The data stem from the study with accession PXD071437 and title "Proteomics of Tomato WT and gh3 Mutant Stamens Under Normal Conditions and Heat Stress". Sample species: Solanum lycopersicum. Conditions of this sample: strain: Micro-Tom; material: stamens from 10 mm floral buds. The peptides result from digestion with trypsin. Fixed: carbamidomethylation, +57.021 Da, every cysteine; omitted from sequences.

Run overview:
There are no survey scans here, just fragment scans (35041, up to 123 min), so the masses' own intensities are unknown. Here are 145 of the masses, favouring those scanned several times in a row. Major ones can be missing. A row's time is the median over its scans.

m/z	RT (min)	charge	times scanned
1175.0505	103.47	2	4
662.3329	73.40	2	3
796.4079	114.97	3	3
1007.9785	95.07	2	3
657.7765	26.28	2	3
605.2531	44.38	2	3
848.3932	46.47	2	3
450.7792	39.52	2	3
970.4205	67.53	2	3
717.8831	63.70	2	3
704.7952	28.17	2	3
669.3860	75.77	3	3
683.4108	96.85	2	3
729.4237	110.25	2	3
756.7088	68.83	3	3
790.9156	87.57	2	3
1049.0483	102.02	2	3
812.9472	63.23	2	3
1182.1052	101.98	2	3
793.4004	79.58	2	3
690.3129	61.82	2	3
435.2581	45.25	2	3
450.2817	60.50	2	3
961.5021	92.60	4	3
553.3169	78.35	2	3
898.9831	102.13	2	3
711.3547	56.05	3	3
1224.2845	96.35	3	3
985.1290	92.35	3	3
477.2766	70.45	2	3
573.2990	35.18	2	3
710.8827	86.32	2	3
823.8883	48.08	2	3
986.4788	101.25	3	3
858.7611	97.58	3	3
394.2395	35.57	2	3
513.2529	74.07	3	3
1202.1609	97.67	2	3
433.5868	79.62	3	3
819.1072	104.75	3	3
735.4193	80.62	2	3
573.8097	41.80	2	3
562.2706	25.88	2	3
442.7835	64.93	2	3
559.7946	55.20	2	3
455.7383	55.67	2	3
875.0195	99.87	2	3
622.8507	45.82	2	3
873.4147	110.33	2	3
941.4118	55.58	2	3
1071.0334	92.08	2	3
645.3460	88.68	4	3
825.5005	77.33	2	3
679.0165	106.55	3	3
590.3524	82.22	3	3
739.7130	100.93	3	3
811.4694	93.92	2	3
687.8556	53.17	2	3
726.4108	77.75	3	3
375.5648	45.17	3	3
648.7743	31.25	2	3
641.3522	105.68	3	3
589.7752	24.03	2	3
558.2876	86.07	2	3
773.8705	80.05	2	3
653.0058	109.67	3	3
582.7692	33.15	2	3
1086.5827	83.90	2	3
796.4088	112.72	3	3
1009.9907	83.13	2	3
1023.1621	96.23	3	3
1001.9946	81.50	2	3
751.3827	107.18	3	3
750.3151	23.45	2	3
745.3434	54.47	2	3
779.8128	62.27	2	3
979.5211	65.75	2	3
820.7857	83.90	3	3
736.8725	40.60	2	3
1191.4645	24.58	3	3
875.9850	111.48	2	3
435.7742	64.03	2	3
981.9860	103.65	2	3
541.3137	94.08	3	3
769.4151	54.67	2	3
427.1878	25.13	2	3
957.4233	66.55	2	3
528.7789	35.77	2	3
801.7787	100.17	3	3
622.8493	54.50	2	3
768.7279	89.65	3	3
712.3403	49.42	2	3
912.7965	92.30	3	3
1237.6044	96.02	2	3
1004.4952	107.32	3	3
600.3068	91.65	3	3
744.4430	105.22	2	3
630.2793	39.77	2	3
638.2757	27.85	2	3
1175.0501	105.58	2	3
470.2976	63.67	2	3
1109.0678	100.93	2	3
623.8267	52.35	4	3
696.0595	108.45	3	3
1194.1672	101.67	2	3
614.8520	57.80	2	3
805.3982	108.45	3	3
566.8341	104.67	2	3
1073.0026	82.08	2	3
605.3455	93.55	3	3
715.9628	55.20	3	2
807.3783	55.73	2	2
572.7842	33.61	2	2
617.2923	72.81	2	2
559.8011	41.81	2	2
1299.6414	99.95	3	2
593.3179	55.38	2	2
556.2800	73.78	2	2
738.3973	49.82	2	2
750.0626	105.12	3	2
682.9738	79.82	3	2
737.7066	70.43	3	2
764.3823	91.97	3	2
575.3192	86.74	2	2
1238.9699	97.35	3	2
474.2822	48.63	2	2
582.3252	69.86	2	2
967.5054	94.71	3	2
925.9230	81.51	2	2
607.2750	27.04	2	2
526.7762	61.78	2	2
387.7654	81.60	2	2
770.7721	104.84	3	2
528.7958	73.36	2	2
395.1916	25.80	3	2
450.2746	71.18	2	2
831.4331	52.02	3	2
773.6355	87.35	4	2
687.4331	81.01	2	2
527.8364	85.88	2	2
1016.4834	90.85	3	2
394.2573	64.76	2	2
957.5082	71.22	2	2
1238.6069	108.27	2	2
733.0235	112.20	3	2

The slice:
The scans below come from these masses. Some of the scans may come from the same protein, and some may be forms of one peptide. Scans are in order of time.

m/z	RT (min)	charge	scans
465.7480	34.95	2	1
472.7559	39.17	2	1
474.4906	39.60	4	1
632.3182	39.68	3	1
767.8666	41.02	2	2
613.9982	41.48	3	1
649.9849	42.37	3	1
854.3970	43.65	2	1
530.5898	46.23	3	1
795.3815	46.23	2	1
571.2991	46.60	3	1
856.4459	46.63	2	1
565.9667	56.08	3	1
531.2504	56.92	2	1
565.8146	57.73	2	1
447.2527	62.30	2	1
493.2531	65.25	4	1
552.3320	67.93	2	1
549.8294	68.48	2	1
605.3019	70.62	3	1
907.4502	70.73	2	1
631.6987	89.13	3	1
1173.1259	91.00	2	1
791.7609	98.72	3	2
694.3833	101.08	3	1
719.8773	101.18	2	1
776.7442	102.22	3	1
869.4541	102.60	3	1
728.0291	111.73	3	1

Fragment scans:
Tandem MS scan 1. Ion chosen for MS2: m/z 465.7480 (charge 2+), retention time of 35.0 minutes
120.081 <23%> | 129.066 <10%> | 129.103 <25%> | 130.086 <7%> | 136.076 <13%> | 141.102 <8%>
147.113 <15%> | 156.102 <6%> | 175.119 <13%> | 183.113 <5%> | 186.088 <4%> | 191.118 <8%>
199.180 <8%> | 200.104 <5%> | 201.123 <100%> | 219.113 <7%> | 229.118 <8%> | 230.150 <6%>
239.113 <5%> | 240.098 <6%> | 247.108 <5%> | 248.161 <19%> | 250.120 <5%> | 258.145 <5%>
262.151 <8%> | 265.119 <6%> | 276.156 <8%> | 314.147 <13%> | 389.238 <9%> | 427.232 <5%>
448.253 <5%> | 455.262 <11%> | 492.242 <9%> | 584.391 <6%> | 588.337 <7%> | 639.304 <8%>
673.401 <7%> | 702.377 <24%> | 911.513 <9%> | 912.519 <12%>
Fragment annotation:
147.113,y(1)+
276.156,y(2)+
389.238,y(3)+
588.337,y(5)+
702.377,y(6)+
229.118,b(2)+
129.103,y(1)-H2O+
130.086,y(1)-NH3+
258.145,y(2)-H2O+
201.123,a(2)+
314.147,NAQ internal
427.232,INAQ internal
Best candidate: DINAQLEK
Confidence: very strong, 99%
Other candidates: none found
Source protein: a variant or close relative of Ribosomal protein L3 (RPL3, Q6SKP4)

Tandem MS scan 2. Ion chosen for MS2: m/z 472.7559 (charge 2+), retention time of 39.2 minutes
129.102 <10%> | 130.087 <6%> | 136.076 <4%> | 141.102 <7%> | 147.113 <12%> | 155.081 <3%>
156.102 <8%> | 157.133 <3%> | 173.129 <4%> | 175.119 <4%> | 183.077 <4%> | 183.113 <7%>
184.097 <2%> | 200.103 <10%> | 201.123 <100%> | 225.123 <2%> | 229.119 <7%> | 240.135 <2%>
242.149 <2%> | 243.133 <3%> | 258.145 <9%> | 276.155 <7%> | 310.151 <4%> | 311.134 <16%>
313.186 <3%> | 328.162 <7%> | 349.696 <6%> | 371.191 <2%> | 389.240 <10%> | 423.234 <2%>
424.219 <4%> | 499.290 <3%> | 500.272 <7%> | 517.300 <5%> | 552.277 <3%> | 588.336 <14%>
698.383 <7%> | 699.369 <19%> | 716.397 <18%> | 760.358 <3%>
Fragment annotation:
147.113,y(1)+
276.155,y(2)+
389.240,y(3)+
517.300,y(4)+
588.336,y(5)+
716.397,y(6)+
229.119,b(2)+
129.102,y(1)-H2O+
130.087,y(1)-NH3+
258.145,y(2)-H2O+
499.290,y(4)-H2O+
500.272,y(4)-NH3+
698.383,y(6)-H2O+
699.369,y(6)-NH3+
349.696,y(6)-H2O++
201.123,a(2)+
200.103,QA internal
225.123,LE-H2O internal
242.149,IQ internal
243.133,LE internal
313.186,IQA internal
328.162,QAQ internal
371.191,QLE internal
Best candidate: DIQAQLEK
Confidence: very strong, 99%
Other candidates: none found
Source protein: Ribosomal protein L3 (RPL3, Q6SKP4)

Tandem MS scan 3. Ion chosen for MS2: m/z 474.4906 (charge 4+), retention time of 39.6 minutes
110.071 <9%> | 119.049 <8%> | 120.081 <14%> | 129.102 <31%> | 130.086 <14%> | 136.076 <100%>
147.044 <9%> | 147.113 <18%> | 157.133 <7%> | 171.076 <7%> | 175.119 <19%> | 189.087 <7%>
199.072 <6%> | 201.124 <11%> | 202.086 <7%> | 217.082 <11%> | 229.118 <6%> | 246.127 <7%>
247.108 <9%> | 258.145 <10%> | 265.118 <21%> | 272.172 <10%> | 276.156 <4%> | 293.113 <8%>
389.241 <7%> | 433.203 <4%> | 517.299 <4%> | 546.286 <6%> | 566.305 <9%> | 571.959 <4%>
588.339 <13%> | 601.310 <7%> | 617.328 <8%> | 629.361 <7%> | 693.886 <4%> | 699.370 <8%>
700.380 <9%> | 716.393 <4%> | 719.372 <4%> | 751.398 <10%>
Against scan 2, this peptide measures about 950.44 Da heavier. Shared peaks include scan 2's y(1)+, y(2)+, y(3)+, y(4)+, y(5)+ and y(6)+.
Fragment annotation:
147.113,y(1)+
276.156,y(2)+
389.241,y(3)+
517.299,y(4)+
588.339,y(5)+
716.393,y(6)+
629.361,y(11)++
693.886,y(12)++
751.398,y(13)++
293.113,b(2)+
129.102,y(1)-H2O+
130.086,y(1)-NH3+
258.145,y(2)-H2O+
699.370,y(6)-NH3+
265.118,a(2)+
189.087,TD-CO internal
199.072,TD-H2O internal
201.124,DI-CO internal
217.082,TD internal
229.118,DI internal
136.076,imm(Y)
Best candidate: YETDEGKKDIQAQLEK
Confidence: very strong, 99%
Other candidates: none found
Source protein: Ribosomal protein L3 (RPL3, Q6SKP4)

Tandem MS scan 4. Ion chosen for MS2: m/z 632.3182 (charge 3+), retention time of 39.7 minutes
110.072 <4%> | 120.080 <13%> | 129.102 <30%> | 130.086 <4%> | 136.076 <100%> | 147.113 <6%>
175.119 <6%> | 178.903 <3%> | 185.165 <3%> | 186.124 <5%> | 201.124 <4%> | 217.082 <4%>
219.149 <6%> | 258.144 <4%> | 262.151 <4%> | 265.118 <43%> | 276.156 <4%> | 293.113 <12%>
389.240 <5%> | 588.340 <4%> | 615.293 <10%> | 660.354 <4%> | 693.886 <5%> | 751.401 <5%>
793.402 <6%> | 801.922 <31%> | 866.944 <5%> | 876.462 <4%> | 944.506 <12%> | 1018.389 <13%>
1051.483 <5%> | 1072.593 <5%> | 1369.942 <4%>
Same neutral mass as scan 3, at another charge and at about the same time. Shared peaks include scan 3's b(2)+, y(1)+, y(2)+, y(3)+, y(5)+, y(12)++ and y(13)++.
Fragment annotation:
147.113,y(1)+
276.156,y(2)+
389.240,y(3)+
588.340,y(5)+
944.506,y(8)+
1072.593,y(9)+
693.886,y(12)++
751.401,y(13)++
801.922,y(14)++
293.113,b(2)+
129.102,y(1)-H2O+
130.086,y(1)-NH3+
258.144,y(2)-H2O+
793.402,y(14)-NH3++
265.118,a(2)+
186.124,GK internal
217.082,TD internal
136.076,imm(Y)
Best candidate: YETDEGKKDIQAQLEK
Confidence: very strong, 99%
Other candidates: none found
Source protein: Ribosomal protein L3 (RPL3, Q6SKP4)

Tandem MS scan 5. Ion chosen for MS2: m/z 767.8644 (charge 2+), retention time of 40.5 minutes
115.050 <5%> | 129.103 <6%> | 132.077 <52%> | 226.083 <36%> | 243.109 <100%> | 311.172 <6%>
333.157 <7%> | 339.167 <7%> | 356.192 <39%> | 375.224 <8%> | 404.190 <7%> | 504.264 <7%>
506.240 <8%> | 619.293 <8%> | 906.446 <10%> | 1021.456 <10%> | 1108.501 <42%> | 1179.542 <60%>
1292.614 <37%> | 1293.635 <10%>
Fragment annotation:
375.224,y(3)+
504.264,y(4)+
619.293,y(5)+
906.446,y(8)+
1021.456,y(9)+
1108.501,y(10)+
1179.542,y(11)+
1292.614,y(12)+
243.109,b(2)+
356.192,b(3)+
129.103,y(1)-H2O+
226.083,b(2)-NH3+
339.167,b(3)-NH3+
Best candidate: NQLASDSTVDEVEK
Confidence: very strong, 99%
Other candidates: none found
Source protein: RNA helicase (LOC101251630, A0A3Q7J7Z7)

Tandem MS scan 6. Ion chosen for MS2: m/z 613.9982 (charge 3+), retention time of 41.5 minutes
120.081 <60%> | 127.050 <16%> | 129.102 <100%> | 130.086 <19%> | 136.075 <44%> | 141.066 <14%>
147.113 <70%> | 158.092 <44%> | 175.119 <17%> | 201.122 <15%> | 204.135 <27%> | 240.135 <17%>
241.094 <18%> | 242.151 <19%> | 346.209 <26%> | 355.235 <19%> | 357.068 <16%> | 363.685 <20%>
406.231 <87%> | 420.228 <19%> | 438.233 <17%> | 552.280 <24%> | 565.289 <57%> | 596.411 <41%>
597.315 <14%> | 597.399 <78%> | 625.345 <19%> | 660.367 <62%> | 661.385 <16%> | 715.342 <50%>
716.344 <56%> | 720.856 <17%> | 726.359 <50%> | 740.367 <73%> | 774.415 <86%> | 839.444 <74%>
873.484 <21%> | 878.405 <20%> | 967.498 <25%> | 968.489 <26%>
Fragment annotation:
147.113,y(1)+
346.209,y(3)+
660.367,y(7)+
774.415,y(8)+
873.484,y(9)+
597.315,b(5)+
726.359,b(6)+
363.685,b(6)++
839.444,b(7)+
420.228,b(7)++
967.498,b(8)+
129.102,y(1)-H2O+
130.086,y(1)-NH3+
Best candidate: KAHLM(+15.99)EIQVNGGSIAQK
Confidence: very strong, 99%
Other candidates: none found
Source protein: Ribosomal protein L3 (RPL3, Q6SKP4)

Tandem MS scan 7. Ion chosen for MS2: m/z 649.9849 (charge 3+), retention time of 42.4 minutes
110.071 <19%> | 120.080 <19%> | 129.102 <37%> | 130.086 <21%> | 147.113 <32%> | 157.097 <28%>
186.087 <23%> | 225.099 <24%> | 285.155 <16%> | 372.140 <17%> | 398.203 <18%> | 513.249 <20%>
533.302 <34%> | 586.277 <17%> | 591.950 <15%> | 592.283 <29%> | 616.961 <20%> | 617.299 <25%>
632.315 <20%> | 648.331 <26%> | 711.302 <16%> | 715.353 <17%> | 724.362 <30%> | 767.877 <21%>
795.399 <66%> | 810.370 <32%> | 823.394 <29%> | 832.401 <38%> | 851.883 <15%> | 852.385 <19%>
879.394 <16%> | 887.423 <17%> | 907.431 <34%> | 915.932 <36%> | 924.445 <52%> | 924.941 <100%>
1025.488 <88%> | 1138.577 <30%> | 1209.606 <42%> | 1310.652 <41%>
Fragment annotation:
147.113,y(1)+
533.302,y(4)+
648.331,y(5)+
795.399,y(6)+
398.203,y(6)++
924.445,y(7)+
1025.488,y(8)+
513.249,y(8)++
1138.577,y(9)+
1209.606,y(10)+
1310.652,y(11)+
724.362,y(12)++
767.877,y(13)++
832.401,y(14)++
924.941,y(16)++
616.961,y(16)+++
157.097,b(2)+
285.155,b(3)+
810.370,b(8)+
130.086,y(1)-NH3+
715.353,y(12)-H2O++
823.394,y(14)-H2O++
887.423,y(15)-H2O++
915.932,y(16)-H2O++
129.102,a(2)+
186.087,GQ internal
225.099,SH internal
110.071,imm(H)
120.080,imm(F)
617.299,y(16)+++ M+1
Best candidate: VGQESHTALTEFDRTEK
Confidence: very strong, 99%
Other candidates: none found
Source protein: Ribosomal protein L3 (RPL3, Q6SKP4)

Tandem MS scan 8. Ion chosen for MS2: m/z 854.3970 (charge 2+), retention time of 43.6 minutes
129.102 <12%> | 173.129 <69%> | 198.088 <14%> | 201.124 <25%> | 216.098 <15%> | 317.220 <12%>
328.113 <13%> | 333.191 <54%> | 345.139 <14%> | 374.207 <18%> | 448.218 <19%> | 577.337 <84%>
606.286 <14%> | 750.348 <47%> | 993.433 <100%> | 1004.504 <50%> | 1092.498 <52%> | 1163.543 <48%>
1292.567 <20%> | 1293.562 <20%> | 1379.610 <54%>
Fragment annotation:
333.191,y(2)+
448.218,y(3)+
750.348,y(6)+
993.433,y(8)+
1092.498,y(9)+
1163.543,y(10)+
1292.567,y(11)+
1379.610,y(12)+
201.124,b(2)+
129.102,y(1)-H2O+
173.129,a(2)+
198.088,QS-H2O internal
216.098,QS internal
345.139,QSE internal
1293.562,y(11)+ M+1
Best candidate: TVQSEAVDQSSQDWK
Confidence: very strong, 99%
Other candidates: none found
Source protein: RNA helicase (LOC101251630, A0A3Q7J7Z7)

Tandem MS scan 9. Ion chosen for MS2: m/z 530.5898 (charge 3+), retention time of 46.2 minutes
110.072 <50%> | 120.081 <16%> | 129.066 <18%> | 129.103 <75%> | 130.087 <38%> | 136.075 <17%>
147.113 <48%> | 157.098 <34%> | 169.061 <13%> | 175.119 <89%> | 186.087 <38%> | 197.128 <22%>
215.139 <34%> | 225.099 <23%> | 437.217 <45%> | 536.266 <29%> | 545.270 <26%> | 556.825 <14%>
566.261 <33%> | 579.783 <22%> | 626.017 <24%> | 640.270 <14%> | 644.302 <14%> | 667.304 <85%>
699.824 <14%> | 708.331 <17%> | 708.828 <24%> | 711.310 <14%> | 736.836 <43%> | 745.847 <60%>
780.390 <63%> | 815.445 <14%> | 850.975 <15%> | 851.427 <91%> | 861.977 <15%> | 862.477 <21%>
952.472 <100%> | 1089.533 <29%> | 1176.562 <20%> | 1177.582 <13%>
Against scan 7, the neutral mass is about 358.19 Da lighter. Shared peaks include scan 7's b(2)+. Moved by the same mass: scan 7's y(4)+ to 175.119 (y(1)+ here), y(6)+ to 437.217 (y(3)+ here), y(7)+ to 566.261 (y(4)+ here), y(8)+ to 667.304 (y(5)+ here), y(9)+ to 780.390 (y(6)+ here).
Fragment annotation:
175.119,y(1)+
437.217,y(3)+
566.261,y(4)+
667.304,y(5)+
780.390,y(6)+
851.427,y(7)+
952.472,y(8)+
1089.533,y(9)+
545.270,y(9)++
1176.562,y(10)+
745.847,y(13)++
157.098,b(2)+
708.331,b(13)++
536.266,y(9)-H2O++
579.783,y(10)-H2O++
644.302,y(11)-H2O++
708.828,y(12)-NH3++
736.836,y(13)-H2O++
129.103,a(2)+
186.087,GQ internal
197.128,LT-H2O internal
215.139,LT internal
225.099,SH internal
110.072,imm(H)
120.081,imm(F)
Best candidate: VGQESHTALTEFDR
Confidence: very strong, 99%
Other candidates: none found
Source protein: Ribosomal protein L3 (RPL3, Q6SKP4)

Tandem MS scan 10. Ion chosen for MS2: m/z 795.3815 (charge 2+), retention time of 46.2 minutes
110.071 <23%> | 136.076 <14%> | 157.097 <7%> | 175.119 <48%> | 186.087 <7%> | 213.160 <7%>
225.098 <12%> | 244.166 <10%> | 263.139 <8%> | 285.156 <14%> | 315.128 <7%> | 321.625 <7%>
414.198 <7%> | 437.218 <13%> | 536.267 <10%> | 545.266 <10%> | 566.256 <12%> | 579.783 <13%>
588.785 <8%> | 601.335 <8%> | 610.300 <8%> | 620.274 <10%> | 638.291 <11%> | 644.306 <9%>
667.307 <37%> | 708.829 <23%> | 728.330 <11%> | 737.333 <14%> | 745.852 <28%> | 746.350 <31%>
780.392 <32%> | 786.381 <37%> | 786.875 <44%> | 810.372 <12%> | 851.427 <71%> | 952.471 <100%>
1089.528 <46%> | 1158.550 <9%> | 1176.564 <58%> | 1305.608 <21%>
Same neutral mass as scan 9, in a different charge state and at about the same time. Shared peaks include that scan's y(5)+, y(6)+, y(7)+, y(8)+, y(9)+, y(9)++, y(10)+ and y(13)++.
Fragment annotation:
175.119,y(1)+
437.218,y(3)+
566.256,y(4)+
667.307,y(5)+
780.392,y(6)+
851.427,y(7)+
952.471,y(8)+
1089.528,y(9)+
545.266,y(9)++
1176.564,y(10)+
588.785,y(10)++
1305.608,y(11)+
745.852,y(13)++
157.097,b(2)+
285.156,b(3)+
414.198,b(4)+
638.291,b(6)+
810.372,b(8)+
536.267,y(9)-H2O++
1158.550,y(10)-H2O+
579.783,y(10)-H2O++
644.306,y(11)-H2O++
708.829,y(12)-NH3++
737.333,y(13)-NH3++
620.274,b(6)-H2O+
786.381,prec-H2O++
786.875,prec-NH3++
186.087,GQ internal
225.098,SH internal
315.128,GQE internal
110.071,imm(H)
746.350,y(13)++ M+1
Best candidate: VGQESHTALTEFDR
Confidence: very strong, 99%
Other candidates: none found
Source protein: Ribosomal protein L3 (RPL3, Q6SKP4)

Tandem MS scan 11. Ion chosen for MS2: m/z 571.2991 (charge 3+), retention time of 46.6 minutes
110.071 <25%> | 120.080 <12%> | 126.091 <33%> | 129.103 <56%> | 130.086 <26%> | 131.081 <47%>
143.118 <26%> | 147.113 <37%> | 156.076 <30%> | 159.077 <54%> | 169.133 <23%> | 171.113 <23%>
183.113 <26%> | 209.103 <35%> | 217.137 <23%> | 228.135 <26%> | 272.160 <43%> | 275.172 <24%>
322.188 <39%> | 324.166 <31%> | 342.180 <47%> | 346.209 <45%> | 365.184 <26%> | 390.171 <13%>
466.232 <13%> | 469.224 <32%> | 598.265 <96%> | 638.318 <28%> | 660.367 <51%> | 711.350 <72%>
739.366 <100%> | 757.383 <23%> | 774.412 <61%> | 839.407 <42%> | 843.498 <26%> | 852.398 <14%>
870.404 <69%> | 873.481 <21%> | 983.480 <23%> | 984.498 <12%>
Compared with scan 6, the neutral mass is about 128.10 Da lighter. The peaks in common include that scan's y(1)+, y(3)+, y(7)+, y(8)+ and y(9)+. Shifted by that mass: that scan's b(5)+ to 469.224 (b(4)+ here), b(6)+ to 598.265 (b(5)+ here), b(7)+ to 711.350 (b(6)+ here), b(8)+ to 839.407 (b(7)+ here).
Fragment annotation:
147.113,y(1)+
275.172,y(2)+
346.209,y(3)+
660.367,y(7)+
774.412,y(8)+
873.481,y(9)+
209.103,b(2)+
322.188,b(3)+
469.224,b(4)+
598.265,b(5)+
711.350,b(6)+
839.407,b(7)+
129.103,y(1)-H2O+
130.086,y(1)-NH3+
757.383,y(8)-NH3+
228.135,QV internal
272.160,SIA internal
342.180,QVN internal
390.171,LM(+15.99)E internal
110.071,imm(H)
Best candidate: AHLM(+15.99)EIQVNGGSIAQK
Confidence: very strong, 99%
Other candidates: none found
Source protein: Ribosomal protein L3 (RPL3, Q6SKP4)

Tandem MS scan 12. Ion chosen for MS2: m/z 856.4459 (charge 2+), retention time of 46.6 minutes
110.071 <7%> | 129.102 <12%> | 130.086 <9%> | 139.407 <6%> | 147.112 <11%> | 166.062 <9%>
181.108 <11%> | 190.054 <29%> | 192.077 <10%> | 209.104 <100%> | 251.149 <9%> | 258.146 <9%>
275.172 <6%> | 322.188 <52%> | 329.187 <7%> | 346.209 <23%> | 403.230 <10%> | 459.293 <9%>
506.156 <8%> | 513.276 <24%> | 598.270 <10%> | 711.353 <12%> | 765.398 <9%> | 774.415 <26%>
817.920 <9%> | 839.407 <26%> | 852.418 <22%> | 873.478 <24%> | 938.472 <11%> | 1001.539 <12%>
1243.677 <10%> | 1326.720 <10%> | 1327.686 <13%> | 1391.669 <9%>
The same neutral mass as scan 11, at another charge and at about the same time. Recurring here: scan 11's b(5)+, b(6)+, b(7)+, y(1)+, y(2)+, y(3)+, y(8)+ and y(9)+.
Fragment annotation:
147.112,y(1)+
275.172,y(2)+
346.209,y(3)+
459.293,y(4)+
774.415,y(8)+
873.478,y(9)+
1001.539,y(10)+
1243.677,y(12)+
209.104,b(2)+
322.188,b(3)+
598.270,b(5)+
711.353,b(6)+
839.407,b(7)+
938.472,b(8)+
129.102,y(1)-H2O+
130.086,y(1)-NH3+
258.146,y(2)-NH3+
329.187,y(3)-NH3+
181.108,a(2)+
251.149,HL internal
110.071,imm(H)
Best candidate: AHLM(+15.99)EIQVNGGSIAQK
Confidence: very strong, 99%
Other candidates: none found
Source protein: Ribosomal protein L3 (RPL3, Q6SKP4)

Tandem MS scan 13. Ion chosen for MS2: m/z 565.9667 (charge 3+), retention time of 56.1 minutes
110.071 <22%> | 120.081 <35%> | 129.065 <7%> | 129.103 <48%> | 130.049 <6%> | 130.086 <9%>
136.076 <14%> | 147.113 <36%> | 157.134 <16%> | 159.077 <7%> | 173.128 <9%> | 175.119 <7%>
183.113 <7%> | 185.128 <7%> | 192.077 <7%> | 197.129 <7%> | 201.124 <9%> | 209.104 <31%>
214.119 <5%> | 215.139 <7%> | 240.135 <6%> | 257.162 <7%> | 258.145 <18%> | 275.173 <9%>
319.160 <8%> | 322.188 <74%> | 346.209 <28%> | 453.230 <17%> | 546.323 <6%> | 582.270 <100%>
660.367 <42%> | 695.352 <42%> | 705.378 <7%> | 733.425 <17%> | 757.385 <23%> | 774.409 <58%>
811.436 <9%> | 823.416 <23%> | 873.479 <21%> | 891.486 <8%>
Relative to scan 11, the neutral mass is about 16.00 Da lighter. Recurring here: that scan's b(2)+, b(3)+, y(1)+, y(2)+, y(3)+, y(7)+, y(8)+ and y(9)+. Moved by the same mass: scan 11's b(4)+ to 453.230, b(5)+ to 582.270, b(6)+ to 695.352, b(7)+ to 823.416.
Fragment annotation:
147.113,y(1)+
275.173,y(2)+
346.209,y(3)+
546.323,y(5)+
660.367,y(7)+
774.409,y(8)+
873.479,y(9)+
209.104,b(2)+
322.188,b(3)+
453.230,b(4)+
582.270,b(5)+
695.352,b(6)+
823.416,b(7)+
129.103,y(1)-H2O+
130.086,y(1)-NH3+
257.162,y(2)-H2O+
258.145,y(2)-NH3+
757.385,y(8)-NH3+
157.134,IA-CO internal
173.128,SI-CO internal
183.113,SI-H2O internal
185.128,IA internal
201.124,SI internal
214.119,VN internal
110.071,imm(H)
Best candidate: AHLMEIQVNGGSIAQK
Confidence: very strong, 99%
Other candidates: none found
Source protein: Ribosomal protein L3 (RPL3, Q6SKP4)

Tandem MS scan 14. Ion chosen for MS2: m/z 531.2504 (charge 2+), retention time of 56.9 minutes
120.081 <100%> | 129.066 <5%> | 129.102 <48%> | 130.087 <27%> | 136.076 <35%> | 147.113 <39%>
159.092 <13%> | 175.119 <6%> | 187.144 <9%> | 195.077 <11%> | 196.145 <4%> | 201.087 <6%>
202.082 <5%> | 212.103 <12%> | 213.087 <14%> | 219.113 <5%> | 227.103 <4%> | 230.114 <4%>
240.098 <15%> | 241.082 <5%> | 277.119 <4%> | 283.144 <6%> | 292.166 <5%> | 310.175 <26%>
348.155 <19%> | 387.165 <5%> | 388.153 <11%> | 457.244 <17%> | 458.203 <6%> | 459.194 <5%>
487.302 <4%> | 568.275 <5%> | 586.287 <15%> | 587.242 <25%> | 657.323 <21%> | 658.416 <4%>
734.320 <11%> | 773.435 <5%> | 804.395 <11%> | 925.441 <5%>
Fragment annotation:
147.113,y(1)+
310.175,y(2)+
457.244,y(3)+
586.287,y(4)+
657.323,y(5)+
804.395,y(6)+
129.102,y(1)-H2O+
130.087,y(1)-NH3+
292.166,y(2)-H2O+
568.275,y(4)-H2O+
240.098,b(2)-H2O+
241.082,b(2)-NH3+
387.165,b(3)-H2O+
388.153,b(3)-NH3+
458.203,b(4)-H2O+
587.242,b(5)-H2O+
734.320,b(6)-H2O+
230.114,a(2)+
201.087,AE internal
219.113,FA internal
277.119,EF internal
348.155,EFA internal
120.081,imm(F)
136.076,imm(Y)
Best candidate: QEFAEFYK
Confidence: very strong, 99%
Other candidates: none found
Source protein: PCI domain-containing protein (LOC101245654, A0A3Q7GJV0)

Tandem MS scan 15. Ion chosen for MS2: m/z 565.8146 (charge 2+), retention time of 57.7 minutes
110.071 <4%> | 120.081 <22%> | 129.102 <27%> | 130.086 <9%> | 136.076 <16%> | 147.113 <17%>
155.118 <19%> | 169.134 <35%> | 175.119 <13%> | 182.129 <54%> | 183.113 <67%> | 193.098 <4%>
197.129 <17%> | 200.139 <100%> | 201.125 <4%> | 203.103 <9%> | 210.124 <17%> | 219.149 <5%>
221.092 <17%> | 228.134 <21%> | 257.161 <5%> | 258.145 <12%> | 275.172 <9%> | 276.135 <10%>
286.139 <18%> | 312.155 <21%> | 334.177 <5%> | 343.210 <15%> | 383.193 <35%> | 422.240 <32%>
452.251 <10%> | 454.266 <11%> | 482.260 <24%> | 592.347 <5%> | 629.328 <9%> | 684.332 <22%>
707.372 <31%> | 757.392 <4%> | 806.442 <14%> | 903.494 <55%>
Fragment annotation:
147.113,y(1)+
275.172,y(2)+
422.240,y(3)+
592.347,y(5)+
707.372,y(6)+
806.442,y(7)+
903.494,y(8)+
452.251,y(8)++
228.134,b(2)+
129.102,y(1)-H2O+
130.086,y(1)-NH3+
257.161,y(2)-H2O+
258.145,y(2)-NH3+
210.124,b(2)-H2O+
200.139,a(2)+
169.134,VP-CO internal
197.129,VP internal
276.135,FQ internal
286.139,VDA internal
312.155,PVD internal
383.193,PVDA internal
482.260,PVDAV internal
629.328,PVDAVF internal
120.081,imm(F)
Best candidate: QVPVDAVFQK
Confidence: very strong, 99%
Other candidates: none found
Source protein: Ribosomal protein L3 (RPL3, Q6SKP4)

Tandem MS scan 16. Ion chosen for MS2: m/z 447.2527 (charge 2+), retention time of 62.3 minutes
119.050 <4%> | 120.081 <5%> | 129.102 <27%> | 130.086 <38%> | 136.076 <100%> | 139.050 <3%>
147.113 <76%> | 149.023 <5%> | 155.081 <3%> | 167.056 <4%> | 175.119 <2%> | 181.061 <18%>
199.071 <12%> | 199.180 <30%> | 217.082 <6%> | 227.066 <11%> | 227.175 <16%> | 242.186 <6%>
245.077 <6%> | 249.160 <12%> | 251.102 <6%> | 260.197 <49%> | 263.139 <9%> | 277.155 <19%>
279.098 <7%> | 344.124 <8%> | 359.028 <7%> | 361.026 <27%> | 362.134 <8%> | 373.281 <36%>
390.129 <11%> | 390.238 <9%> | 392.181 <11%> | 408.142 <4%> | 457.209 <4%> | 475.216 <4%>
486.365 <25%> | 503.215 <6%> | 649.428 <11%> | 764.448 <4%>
Fragment annotation:
147.113,y(1)+
260.197,y(2)+
373.281,y(3)+
486.365,y(4)+
649.428,y(5)+
764.448,y(6)+
245.077,b(2)+
408.142,b(3)+
129.102,y(1)-H2O+
130.086,y(1)-NH3+
242.186,y(2)-H2O+
227.066,b(2)-H2O+
390.129,b(3)-H2O+
503.215,b(4)-H2O+
217.082,a(2)+
199.180,LL-CO internal
227.175,LL internal
249.160,YL-CO internal
251.102,DY-CO internal
277.155,YL internal
279.098,DY internal
390.238,YLL internal
392.181,DYL internal
136.076,imm(Y)
Best candidate: EDYLLIK
Confidence: very strong, 99%
Other candidates: none found
Source protein: Ribosomal protein L3 (RPL3, Q6SKP4)

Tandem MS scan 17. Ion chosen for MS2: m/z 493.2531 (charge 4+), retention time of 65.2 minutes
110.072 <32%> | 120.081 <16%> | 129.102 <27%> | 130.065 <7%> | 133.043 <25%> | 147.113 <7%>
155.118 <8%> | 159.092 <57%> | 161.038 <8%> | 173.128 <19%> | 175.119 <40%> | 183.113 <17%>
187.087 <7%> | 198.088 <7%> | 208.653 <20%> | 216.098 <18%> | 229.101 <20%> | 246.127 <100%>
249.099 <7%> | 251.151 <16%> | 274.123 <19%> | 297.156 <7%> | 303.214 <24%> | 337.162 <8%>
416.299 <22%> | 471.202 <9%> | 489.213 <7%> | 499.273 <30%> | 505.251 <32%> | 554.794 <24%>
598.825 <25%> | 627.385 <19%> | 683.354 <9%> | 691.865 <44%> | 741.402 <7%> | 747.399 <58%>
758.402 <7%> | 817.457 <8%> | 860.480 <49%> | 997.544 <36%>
Fragment annotation:
175.119,y(1)+
303.214,y(2)+
416.299,y(3)+
208.653,y(3)++
747.399,y(6)+
860.480,y(7)+
997.544,y(8)+
499.273,y(8)++
598.825,y(10)++
691.865,y(11)++
741.402,y(12)++
274.123,b(2)+
489.213,b(4)+
554.794,y(9)-NH3++
683.354,y(11)-NH3++
471.202,b(4)-H2O+
133.043,a(1)+
246.127,a(2)+
198.088,NT-H2O internal
216.098,NT internal
251.151,HL internal
337.162,AQH internal
110.072,imm(H)
159.092,imm(W)
Best candidate: CLNTVWAQHLSEDIKR
Confidence: very strong, 99%
Other candidates: none found
Source protein: Ribosomal protein L3 (RPL3, Q6SKP4)

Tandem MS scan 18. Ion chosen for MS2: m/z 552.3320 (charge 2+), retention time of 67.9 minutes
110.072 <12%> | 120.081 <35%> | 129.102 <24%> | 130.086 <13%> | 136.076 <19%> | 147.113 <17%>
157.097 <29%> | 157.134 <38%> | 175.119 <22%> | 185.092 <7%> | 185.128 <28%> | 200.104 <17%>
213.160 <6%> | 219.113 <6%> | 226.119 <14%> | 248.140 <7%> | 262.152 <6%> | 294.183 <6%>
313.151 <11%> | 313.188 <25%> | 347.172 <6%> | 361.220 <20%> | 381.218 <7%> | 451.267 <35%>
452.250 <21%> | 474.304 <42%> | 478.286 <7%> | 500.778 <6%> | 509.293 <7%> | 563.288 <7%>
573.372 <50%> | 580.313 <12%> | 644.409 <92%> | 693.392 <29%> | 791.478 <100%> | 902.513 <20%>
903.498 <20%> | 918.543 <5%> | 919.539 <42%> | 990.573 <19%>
Fragment annotation:
175.119,y(1)+
262.152,y(2)+
361.220,y(3)+
474.304,y(4)+
573.372,y(5)+
644.409,y(6)+
791.478,y(7)+
919.539,y(8)+
990.573,y(9)+
185.128,b(2)+
313.188,b(3)+
902.513,y(8)-NH3+
451.267,y(8)-H2O++
157.134,a(2)+
200.104,AQ internal
213.160,VI internal
219.113,FA internal
347.172,AQF internal
120.081,imm(F)
Best candidate: LAQFAVIVSR
Confidence: very strong, 99%
Other candidates: none found
Source protein: PCI domain-containing protein (LOC101245654, A0A3Q7GJV0)

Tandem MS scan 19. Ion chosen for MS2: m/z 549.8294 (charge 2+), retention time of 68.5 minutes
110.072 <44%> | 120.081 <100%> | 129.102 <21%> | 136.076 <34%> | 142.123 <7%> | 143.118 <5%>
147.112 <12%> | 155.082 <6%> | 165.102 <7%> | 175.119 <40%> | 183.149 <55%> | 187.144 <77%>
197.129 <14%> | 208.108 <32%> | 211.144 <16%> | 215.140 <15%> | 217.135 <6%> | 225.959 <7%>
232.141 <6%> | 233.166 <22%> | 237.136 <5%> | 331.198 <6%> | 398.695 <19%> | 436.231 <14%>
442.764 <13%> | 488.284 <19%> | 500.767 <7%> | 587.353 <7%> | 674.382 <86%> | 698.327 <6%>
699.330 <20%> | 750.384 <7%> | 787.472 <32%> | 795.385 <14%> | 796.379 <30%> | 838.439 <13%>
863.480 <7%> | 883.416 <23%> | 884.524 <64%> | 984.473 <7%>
Fragment annotation:
175.119,y(1)+
488.284,y(4)+
587.353,y(5)+
674.382,y(6)+
787.472,y(7)+
884.524,y(8)+
442.764,y(8)++
215.140,b(2)+
197.129,b(2)-H2O+
187.144,a(2)+
Best candidate: TIPLSVIAER
Confidence: very strong, 99%
Other candidates: none found
Source protein: PCI domain-containing protein (LOC101245654, A0A3Q7GJV0)

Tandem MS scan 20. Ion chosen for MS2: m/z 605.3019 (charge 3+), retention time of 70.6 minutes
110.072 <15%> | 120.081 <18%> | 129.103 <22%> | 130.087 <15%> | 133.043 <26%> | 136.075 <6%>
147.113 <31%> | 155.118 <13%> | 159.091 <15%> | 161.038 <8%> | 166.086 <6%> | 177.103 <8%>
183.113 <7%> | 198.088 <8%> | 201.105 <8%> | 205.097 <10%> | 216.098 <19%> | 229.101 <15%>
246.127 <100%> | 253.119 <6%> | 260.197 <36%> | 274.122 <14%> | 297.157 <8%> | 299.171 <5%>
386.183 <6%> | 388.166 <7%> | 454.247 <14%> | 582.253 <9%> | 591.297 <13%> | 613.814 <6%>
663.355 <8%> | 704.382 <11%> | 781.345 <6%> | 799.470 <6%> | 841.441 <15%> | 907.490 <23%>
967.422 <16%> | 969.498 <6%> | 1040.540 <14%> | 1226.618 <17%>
Relative to scan 17, this peptide measures about 156.10 Da lighter. Recurring here: that scan's b(2)+. Moved by the same mass: that scan's y(2)+ to 147.113 (y(1)+ here), y(3)+ to 260.197 (y(2)+ here), y(6)+ to 591.297 (y(5)+ here), y(7)+ to 704.382 (y(6)+ here), y(8)+ to 841.441 (y(7)+ here).
Fragment annotation:
147.113,y(1)+
260.197,y(2)+
591.297,y(5)+
704.382,y(6)+
841.441,y(7)+
969.498,y(8)+
1040.540,y(9)+
1226.618,y(10)+
613.814,y(10)++
274.122,b(2)+
388.166,b(3)+
129.103,y(1)-H2O+
130.087,y(1)-NH3+
133.043,a(1)+
246.127,a(2)+
198.088,NT-H2O internal
216.098,NT internal
386.183,WAQ internal
110.072,imm(H)
159.091,imm(W)
Best candidate: CLNTVWAQHLSEDIK
Confidence: very strong, 99%
Other candidates: none found
Source protein: Ribosomal protein L3 (RPL3, Q6SKP4)

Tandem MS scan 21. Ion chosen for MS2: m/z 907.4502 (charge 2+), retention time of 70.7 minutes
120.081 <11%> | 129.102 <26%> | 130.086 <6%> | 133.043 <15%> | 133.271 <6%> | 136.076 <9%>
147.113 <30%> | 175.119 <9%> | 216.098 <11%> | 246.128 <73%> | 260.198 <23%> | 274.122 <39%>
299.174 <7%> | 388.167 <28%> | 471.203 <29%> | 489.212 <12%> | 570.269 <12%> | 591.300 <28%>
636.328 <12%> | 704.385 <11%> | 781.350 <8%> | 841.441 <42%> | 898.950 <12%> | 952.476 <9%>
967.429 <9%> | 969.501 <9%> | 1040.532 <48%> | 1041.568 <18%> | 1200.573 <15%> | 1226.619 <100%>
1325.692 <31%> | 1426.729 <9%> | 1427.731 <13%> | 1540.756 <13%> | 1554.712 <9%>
The same neutral mass as scan 20, at another charge and at about the same time. The peaks in common include that scan's y(1)+, y(2)+, y(5)+, y(6)+, y(7)+, y(8)+, y(9)+ and y(10)+.
Fragment annotation:
147.113,y(1)+
260.198,y(2)+
591.300,y(5)+
704.385,y(6)+
841.441,y(7)+
969.501,y(8)+
1040.532,y(9)+
1226.619,y(10)+
1325.692,y(11)+
1426.729,y(12)+
1540.756,y(13)+
274.122,b(2)+
388.167,b(3)+
489.212,b(4)+
1554.712,b(13)+
129.102,y(1)-H2O+
130.086,y(1)-NH3+
952.476,y(8)-NH3+
471.203,b(4)-H2O+
570.269,b(5)-H2O+
133.043,a(1)+
246.128,a(2)+
898.950,prec-NH3++
216.098,NT internal
1427.731,y(12)+ M+1
Best candidate: CLNTVWAQHLSEDIK
Confidence: very strong, 99%
Other candidates: none found
Source protein: Ribosomal protein L3 (RPL3, Q6SKP4)

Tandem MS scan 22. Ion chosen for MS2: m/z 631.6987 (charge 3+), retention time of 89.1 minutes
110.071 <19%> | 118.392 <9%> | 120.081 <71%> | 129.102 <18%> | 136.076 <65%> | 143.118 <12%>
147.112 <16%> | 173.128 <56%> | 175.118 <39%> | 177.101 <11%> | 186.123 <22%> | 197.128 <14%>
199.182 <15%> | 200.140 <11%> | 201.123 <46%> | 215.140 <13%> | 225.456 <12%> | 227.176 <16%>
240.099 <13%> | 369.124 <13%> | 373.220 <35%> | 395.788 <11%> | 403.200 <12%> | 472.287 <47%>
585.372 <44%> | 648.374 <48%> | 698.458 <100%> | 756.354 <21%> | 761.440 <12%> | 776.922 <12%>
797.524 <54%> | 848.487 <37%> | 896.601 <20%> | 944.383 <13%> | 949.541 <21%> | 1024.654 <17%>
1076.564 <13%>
Fragment annotation:
175.118,y(1)+
373.220,y(3)+
472.287,y(4)+
585.372,y(5)+
698.458,y(6)+
797.524,y(7)+
896.601,y(8)+
1024.654,y(9)+
756.354,b(7)+
201.123,a(2)+
197.128,VP internal
199.182,IL-CO internal
227.176,IL internal
Best candidate: IDQDVNAIQVVILVPTR
Confidence: very strong, 99%
Other candidates: none found
Source protein: RNA helicase (LOC101251630, A0A3Q7J7Z7)

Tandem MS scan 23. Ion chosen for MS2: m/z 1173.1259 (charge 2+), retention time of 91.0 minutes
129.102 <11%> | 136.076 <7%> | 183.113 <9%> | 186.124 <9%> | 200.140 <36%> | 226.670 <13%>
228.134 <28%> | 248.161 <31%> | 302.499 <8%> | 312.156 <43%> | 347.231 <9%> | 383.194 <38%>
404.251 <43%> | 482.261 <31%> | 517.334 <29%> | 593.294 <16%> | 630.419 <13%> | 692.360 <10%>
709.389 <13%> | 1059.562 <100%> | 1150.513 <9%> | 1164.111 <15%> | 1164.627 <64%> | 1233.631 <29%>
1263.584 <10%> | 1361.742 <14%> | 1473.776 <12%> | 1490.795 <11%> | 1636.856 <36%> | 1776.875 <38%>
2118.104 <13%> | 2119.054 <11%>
Relative to scan 15, the neutral mass is about 1214.62 Da heavier. The peaks in common include that scan's b(2)+. Moved by the same mass, divided by the ion's charge: that scan's y(1)+ to 1361.742 (y(12)+ here), y(3)+ to 1636.856 (y(14)+ here), y(8)+ to 2118.104 (y(19)+ here), y(8)++ to 1059.562 (y(19)++ here).
Fragment annotation:
248.161,y(2)+
347.231,y(3)+
404.251,y(4)+
517.334,y(5)+
630.419,y(6)+
1233.631,y(11)+
1361.742,y(12)+
1636.856,y(14)+
2118.104,y(19)+
1059.562,y(19)++
228.134,b(2)+
709.389,b(7)+
129.102,y(1)-H2O+
593.294,b(6)-NH3+
692.360,b(7)-NH3+
200.140,a(2)+
1164.111,prec-H2O++
312.156,PVD internal
383.194,PVDA internal
482.261,PVDAV internal
Best candidate: QVPVDAVFQKDEMIDIIGVTK
Confidence: strong, 90%
Other candidates: none found
Source protein: Ribosomal protein L3 (RPL3, Q6SKP4)

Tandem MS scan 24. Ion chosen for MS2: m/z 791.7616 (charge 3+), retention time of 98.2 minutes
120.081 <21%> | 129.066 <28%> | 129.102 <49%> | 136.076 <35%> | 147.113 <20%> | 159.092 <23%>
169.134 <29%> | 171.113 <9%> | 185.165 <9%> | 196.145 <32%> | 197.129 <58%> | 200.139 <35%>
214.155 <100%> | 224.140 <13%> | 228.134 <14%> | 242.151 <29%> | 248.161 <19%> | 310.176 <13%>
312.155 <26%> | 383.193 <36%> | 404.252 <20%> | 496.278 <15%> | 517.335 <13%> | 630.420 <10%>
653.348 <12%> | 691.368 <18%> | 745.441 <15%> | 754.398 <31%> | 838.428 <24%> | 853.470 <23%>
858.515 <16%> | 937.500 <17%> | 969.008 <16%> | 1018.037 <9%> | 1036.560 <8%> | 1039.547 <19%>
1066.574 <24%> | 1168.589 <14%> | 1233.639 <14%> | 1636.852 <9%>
Fragment annotation:
147.113,y(1)+
248.161,y(2)+
404.252,y(4)+
517.335,y(5)+
630.420,y(6)+
745.441,y(7)+
1233.639,y(11)+
1636.852,y(14)+
1018.037,y(18)++
1066.574,y(19)++
242.151,b(2)+
129.102,y(1)-H2O+
224.140,b(2)-H2O+
214.155,a(2)+
312.155,PVD internal
383.193,PVDA internal
496.278,PVDAI internal
120.081,imm(F)
Best candidate: QIPVDAIFQKDEMIDIIGVTK
Confidence: very strong, 99%
Other candidates: none found
Source protein: a variant or close relative of Ribosomal protein L3 (RPL3, Q6SKP4)

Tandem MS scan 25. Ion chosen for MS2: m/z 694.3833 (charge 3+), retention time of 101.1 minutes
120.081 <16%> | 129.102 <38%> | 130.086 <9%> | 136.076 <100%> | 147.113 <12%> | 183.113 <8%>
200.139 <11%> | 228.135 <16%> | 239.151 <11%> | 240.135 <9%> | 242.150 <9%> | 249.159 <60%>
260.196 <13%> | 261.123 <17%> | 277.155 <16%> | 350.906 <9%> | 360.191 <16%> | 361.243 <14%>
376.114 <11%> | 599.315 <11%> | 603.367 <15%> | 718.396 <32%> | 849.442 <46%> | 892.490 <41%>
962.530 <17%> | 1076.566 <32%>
Fragment annotation:
147.113,y(1)+
260.196,y(2)+
361.243,y(3)+
603.367,y(5)+
718.396,y(6)+
849.442,y(7)+
962.530,y(8)+
1076.566,y(9)+
277.155,b(2)+
892.490,b(7)+
129.102,y(1)-H2O+
130.086,y(1)-NH3+
249.159,a(2)+
200.139,IN-CO internal
228.135,IN internal
242.150,LQ internal
261.123,PY internal
360.191,PYV internal
376.114,MDE internal
136.076,imm(Y)
Best candidate: YLQKPYVINLMDELTLK
Confidence: very strong, 99%
Other candidates: none found
Source protein: RNA helicase (LOC101251630, A0A3Q7J7Z7)

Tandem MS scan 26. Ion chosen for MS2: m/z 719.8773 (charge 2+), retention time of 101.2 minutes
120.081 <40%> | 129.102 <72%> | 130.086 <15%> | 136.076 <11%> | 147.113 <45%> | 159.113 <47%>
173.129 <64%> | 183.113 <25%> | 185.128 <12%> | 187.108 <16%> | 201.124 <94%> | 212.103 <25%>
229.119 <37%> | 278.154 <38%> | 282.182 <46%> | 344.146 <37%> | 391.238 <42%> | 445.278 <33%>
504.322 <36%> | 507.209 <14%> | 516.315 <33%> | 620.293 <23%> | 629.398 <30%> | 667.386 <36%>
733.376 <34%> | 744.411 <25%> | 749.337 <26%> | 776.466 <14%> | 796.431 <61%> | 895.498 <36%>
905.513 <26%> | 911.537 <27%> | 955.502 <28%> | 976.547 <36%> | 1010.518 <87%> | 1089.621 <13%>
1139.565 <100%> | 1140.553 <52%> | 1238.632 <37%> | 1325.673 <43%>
Fragment annotation:
147.113,y(1)+
278.154,y(2)+
391.238,y(3)+
504.322,y(4)+
667.386,y(5)+
796.431,y(6)+
895.498,y(7)+
1010.518,y(8)+
1139.565,y(9)+
1238.632,y(10)+
1325.673,y(11)+
201.124,b(2)+
129.102,y(1)-H2O+
130.086,y(1)-NH3+
183.113,b(2)-H2O+
282.182,b(3)-H2O+
173.129,a(2)+
159.113,SV-CO internal
187.108,SV internal
229.119,VE internal
344.146,VED internal
507.209,DVEY internal
136.076,imm(Y)
Best candidate: LSVEDVEYLLMK
Confidence: very strong, 99%
Other candidates: none found
Source protein: PCI domain-containing protein (LOC101245654, A0A3Q7GJV0)

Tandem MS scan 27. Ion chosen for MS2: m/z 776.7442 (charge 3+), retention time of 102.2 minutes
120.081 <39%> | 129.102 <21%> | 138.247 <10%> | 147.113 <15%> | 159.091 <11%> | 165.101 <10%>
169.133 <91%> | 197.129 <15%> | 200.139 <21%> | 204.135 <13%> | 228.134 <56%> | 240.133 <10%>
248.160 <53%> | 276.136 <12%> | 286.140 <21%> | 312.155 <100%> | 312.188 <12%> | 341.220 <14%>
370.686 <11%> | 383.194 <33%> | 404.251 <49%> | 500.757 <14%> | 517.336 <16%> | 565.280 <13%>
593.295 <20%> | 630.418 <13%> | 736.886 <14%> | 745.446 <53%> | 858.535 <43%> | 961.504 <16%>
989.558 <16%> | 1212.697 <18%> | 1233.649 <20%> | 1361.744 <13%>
Compared with scan 23, the neutral mass is about 17.03 Da lighter. Shared peaks include scan 23's y(2)+, y(4)+, y(5)+, y(6)+, y(11)+ and y(12)+.
Fragment annotation:
147.113,y(1)+
248.160,y(2)+
404.251,y(4)+
517.336,y(5)+
630.418,y(6)+
745.446,y(7)+
858.535,y(8)+
989.558,y(9)+
1233.649,y(11)+
1361.744,y(12)+
961.504,y(17)++
593.295,b(6)+
129.102,y(1)-H2O+
736.886,y(13)-NH3++
169.133,VP-CO internal
197.129,VP internal
276.136,FQ internal
286.140,VDA internal
312.155,PVD internal
383.194,PVDA internal
120.081,imm(F)
Best candidate: (-17.03)-QVPVDAVFQKDEMIDIIGVTK
Confidence: very strong, 99%
Other candidates: none found
Source protein: Ribosomal protein L3 (RPL3, Q6SKP4)

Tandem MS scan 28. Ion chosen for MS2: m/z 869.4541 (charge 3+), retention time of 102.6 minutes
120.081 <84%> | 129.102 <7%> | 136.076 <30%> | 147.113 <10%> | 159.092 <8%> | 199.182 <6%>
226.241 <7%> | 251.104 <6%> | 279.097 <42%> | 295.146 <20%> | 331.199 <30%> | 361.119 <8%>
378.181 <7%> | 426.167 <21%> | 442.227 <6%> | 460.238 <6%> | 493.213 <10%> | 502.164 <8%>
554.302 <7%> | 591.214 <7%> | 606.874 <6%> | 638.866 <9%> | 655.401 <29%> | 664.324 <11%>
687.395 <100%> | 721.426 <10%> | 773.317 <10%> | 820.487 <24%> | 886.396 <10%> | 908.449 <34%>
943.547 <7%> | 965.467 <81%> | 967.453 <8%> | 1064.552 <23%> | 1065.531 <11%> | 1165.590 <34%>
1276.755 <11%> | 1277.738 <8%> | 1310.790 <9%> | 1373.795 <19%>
Fragment annotation:
147.113,y(1)+
721.426,y(7)+
820.487,y(8)+
1276.755,y(12)+
638.866,y(12)++
1373.795,y(13)+
687.395,y(13)++
591.214,b(5)+
129.102,y(1)-H2O+
606.874,y(12)-CH4SO++
655.401,y(13)-CH4SO++
502.164,b(4)-H2O+
773.317,b(7)-H2O+
886.396,b(8)-H2O+
361.119,CEA internal
554.302,PPM(+15.99)VI internal
136.076,imm(Y)
Best candidate: ETCEAVTIVETPPM(+15.99)VIVGVVGYVK
Confidence: strong, 90%
Other candidates: none found
Source protein: Ribosomal protein L3 (RPL3, Q6SKP4)
Further peaks fit a co-eluting peptide: YDFFTVGPFGFEPSK [z=2] - b(2)+ 279.097, y(3)+ 331.199, b(3)+ 426.167, y(4)+ 460.238, y(8)+ 908.449, y(9)+ 965.467, y(11)+ 1165.590

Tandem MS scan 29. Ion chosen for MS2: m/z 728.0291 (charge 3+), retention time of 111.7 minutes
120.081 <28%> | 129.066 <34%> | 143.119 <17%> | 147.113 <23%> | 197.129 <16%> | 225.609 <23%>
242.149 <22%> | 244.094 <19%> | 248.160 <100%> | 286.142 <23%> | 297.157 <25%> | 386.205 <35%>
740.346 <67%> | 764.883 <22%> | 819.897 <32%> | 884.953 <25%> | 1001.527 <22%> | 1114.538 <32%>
Fragment annotation:
147.113,y(1)+
248.160,y(2)+
740.346,y(6)+
1114.538,y(9)+
884.953,y(14)++
129.066,b(2)+
244.094,b(3)+
819.897,y(13)-NH3++
242.149,IQ internal
286.142,DGL internal
120.081,imm(F)
Best candidate: AGDGLIQLYHNFITDFETK
Confidence: strong, 90%
Other candidates: none found
Source protein: PCI domain-containing protein (LOC101245654, A0A3Q7GJV0)

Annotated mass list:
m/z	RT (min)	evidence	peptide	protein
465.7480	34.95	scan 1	DINAQLEK	a variant or close relative of RPL3
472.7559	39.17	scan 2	DIQAQLEK	RPL3
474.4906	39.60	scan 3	YETDEGKKDIQAQLEK	RPL3
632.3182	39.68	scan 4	YETDEGKKDIQAQLEK	RPL3
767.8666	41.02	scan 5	NQLASDSTVDEVEK	RNA helicase (A0A3Q7J7Z7)
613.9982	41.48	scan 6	KAHLM(+15.99)EIQVNGGSIAQK	RPL3
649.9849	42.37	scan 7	VGQESHTALTEFDRTEK	RPL3
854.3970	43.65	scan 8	TVQSEAVDQSSQDWK	RNA helicase (A0A3Q7J7Z7)
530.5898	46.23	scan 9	VGQESHTALTEFDR	RPL3
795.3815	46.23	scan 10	VGQESHTALTEFDR	RPL3
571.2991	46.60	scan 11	AHLM(+15.99)EIQVNGGSIAQK	RPL3
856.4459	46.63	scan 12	AHLM(+15.99)EIQVNGGSIAQK	RPL3
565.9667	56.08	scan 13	AHLMEIQVNGGSIAQK	RPL3
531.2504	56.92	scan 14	QEFAEFYK	PCI domain-containing protein (A0A3Q7GJV0)
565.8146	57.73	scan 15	QVPVDAVFQK	RPL3
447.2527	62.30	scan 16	EDYLLIK	RPL3
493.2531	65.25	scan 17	CLNTVWAQHLSEDIKR	RPL3
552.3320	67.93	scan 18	LAQFAVIVSR	PCI domain-containing protein (A0A3Q7GJV0)
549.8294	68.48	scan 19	TIPLSVIAER	PCI domain-containing protein (A0A3Q7GJV0)
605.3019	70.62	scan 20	CLNTVWAQHLSEDIK	RPL3
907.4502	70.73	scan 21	CLNTVWAQHLSEDIK	RPL3
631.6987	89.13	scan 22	IDQDVNAIQVVILVPTR	RNA helicase (A0A3Q7J7Z7)
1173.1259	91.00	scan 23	QVPVDAVFQKDEMIDIIGVTK	RPL3
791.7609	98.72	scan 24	QIPVDAIFQKDEMIDIIGVTK	a variant or close relative of RPL3
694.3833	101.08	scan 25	YLQKPYVINLMDELTLK	RNA helicase (A0A3Q7J7Z7)
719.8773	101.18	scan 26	LSVEDVEYLLMK	PCI domain-containing protein (A0A3Q7GJV0)
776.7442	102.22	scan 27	(-17.03)-QVPVDAVFQKDEMIDIIGVTK	RPL3
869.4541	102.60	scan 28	ETCEAVTIVETPPM(+15.99)VIVGVVGYVK	RPL3
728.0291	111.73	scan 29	AGDGLIQLYHNFITDFETK	PCI domain-containing protein (A0A3Q7GJV0)

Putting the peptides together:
- Scans 1, 2, 3, 4, 6, 7, 9, 10, 11, 12, 13, 15, 16, 17, 20, 21, 23, 24, 27 and 28: 14 peptides of Ribosomal protein L3 (RPL3, Q6SKP4) or of its close relatives.
- Scans 5, 8, 22 and 25: 4 peptides of RNA helicase (LOC101251630, A0A3Q7J7Z7). These scans cover residues 66-94, 179-195 and 311-327 of its 491 residues.
- Scans 14, 18, 19, 26 and 29: 5 peptides of PCI domain-containing protein (LOC101245654, A0A3Q7GJV0). These scans cover residues 51-69, 75-84, 172-179, 299-308 and 311-322 of its 386 residues.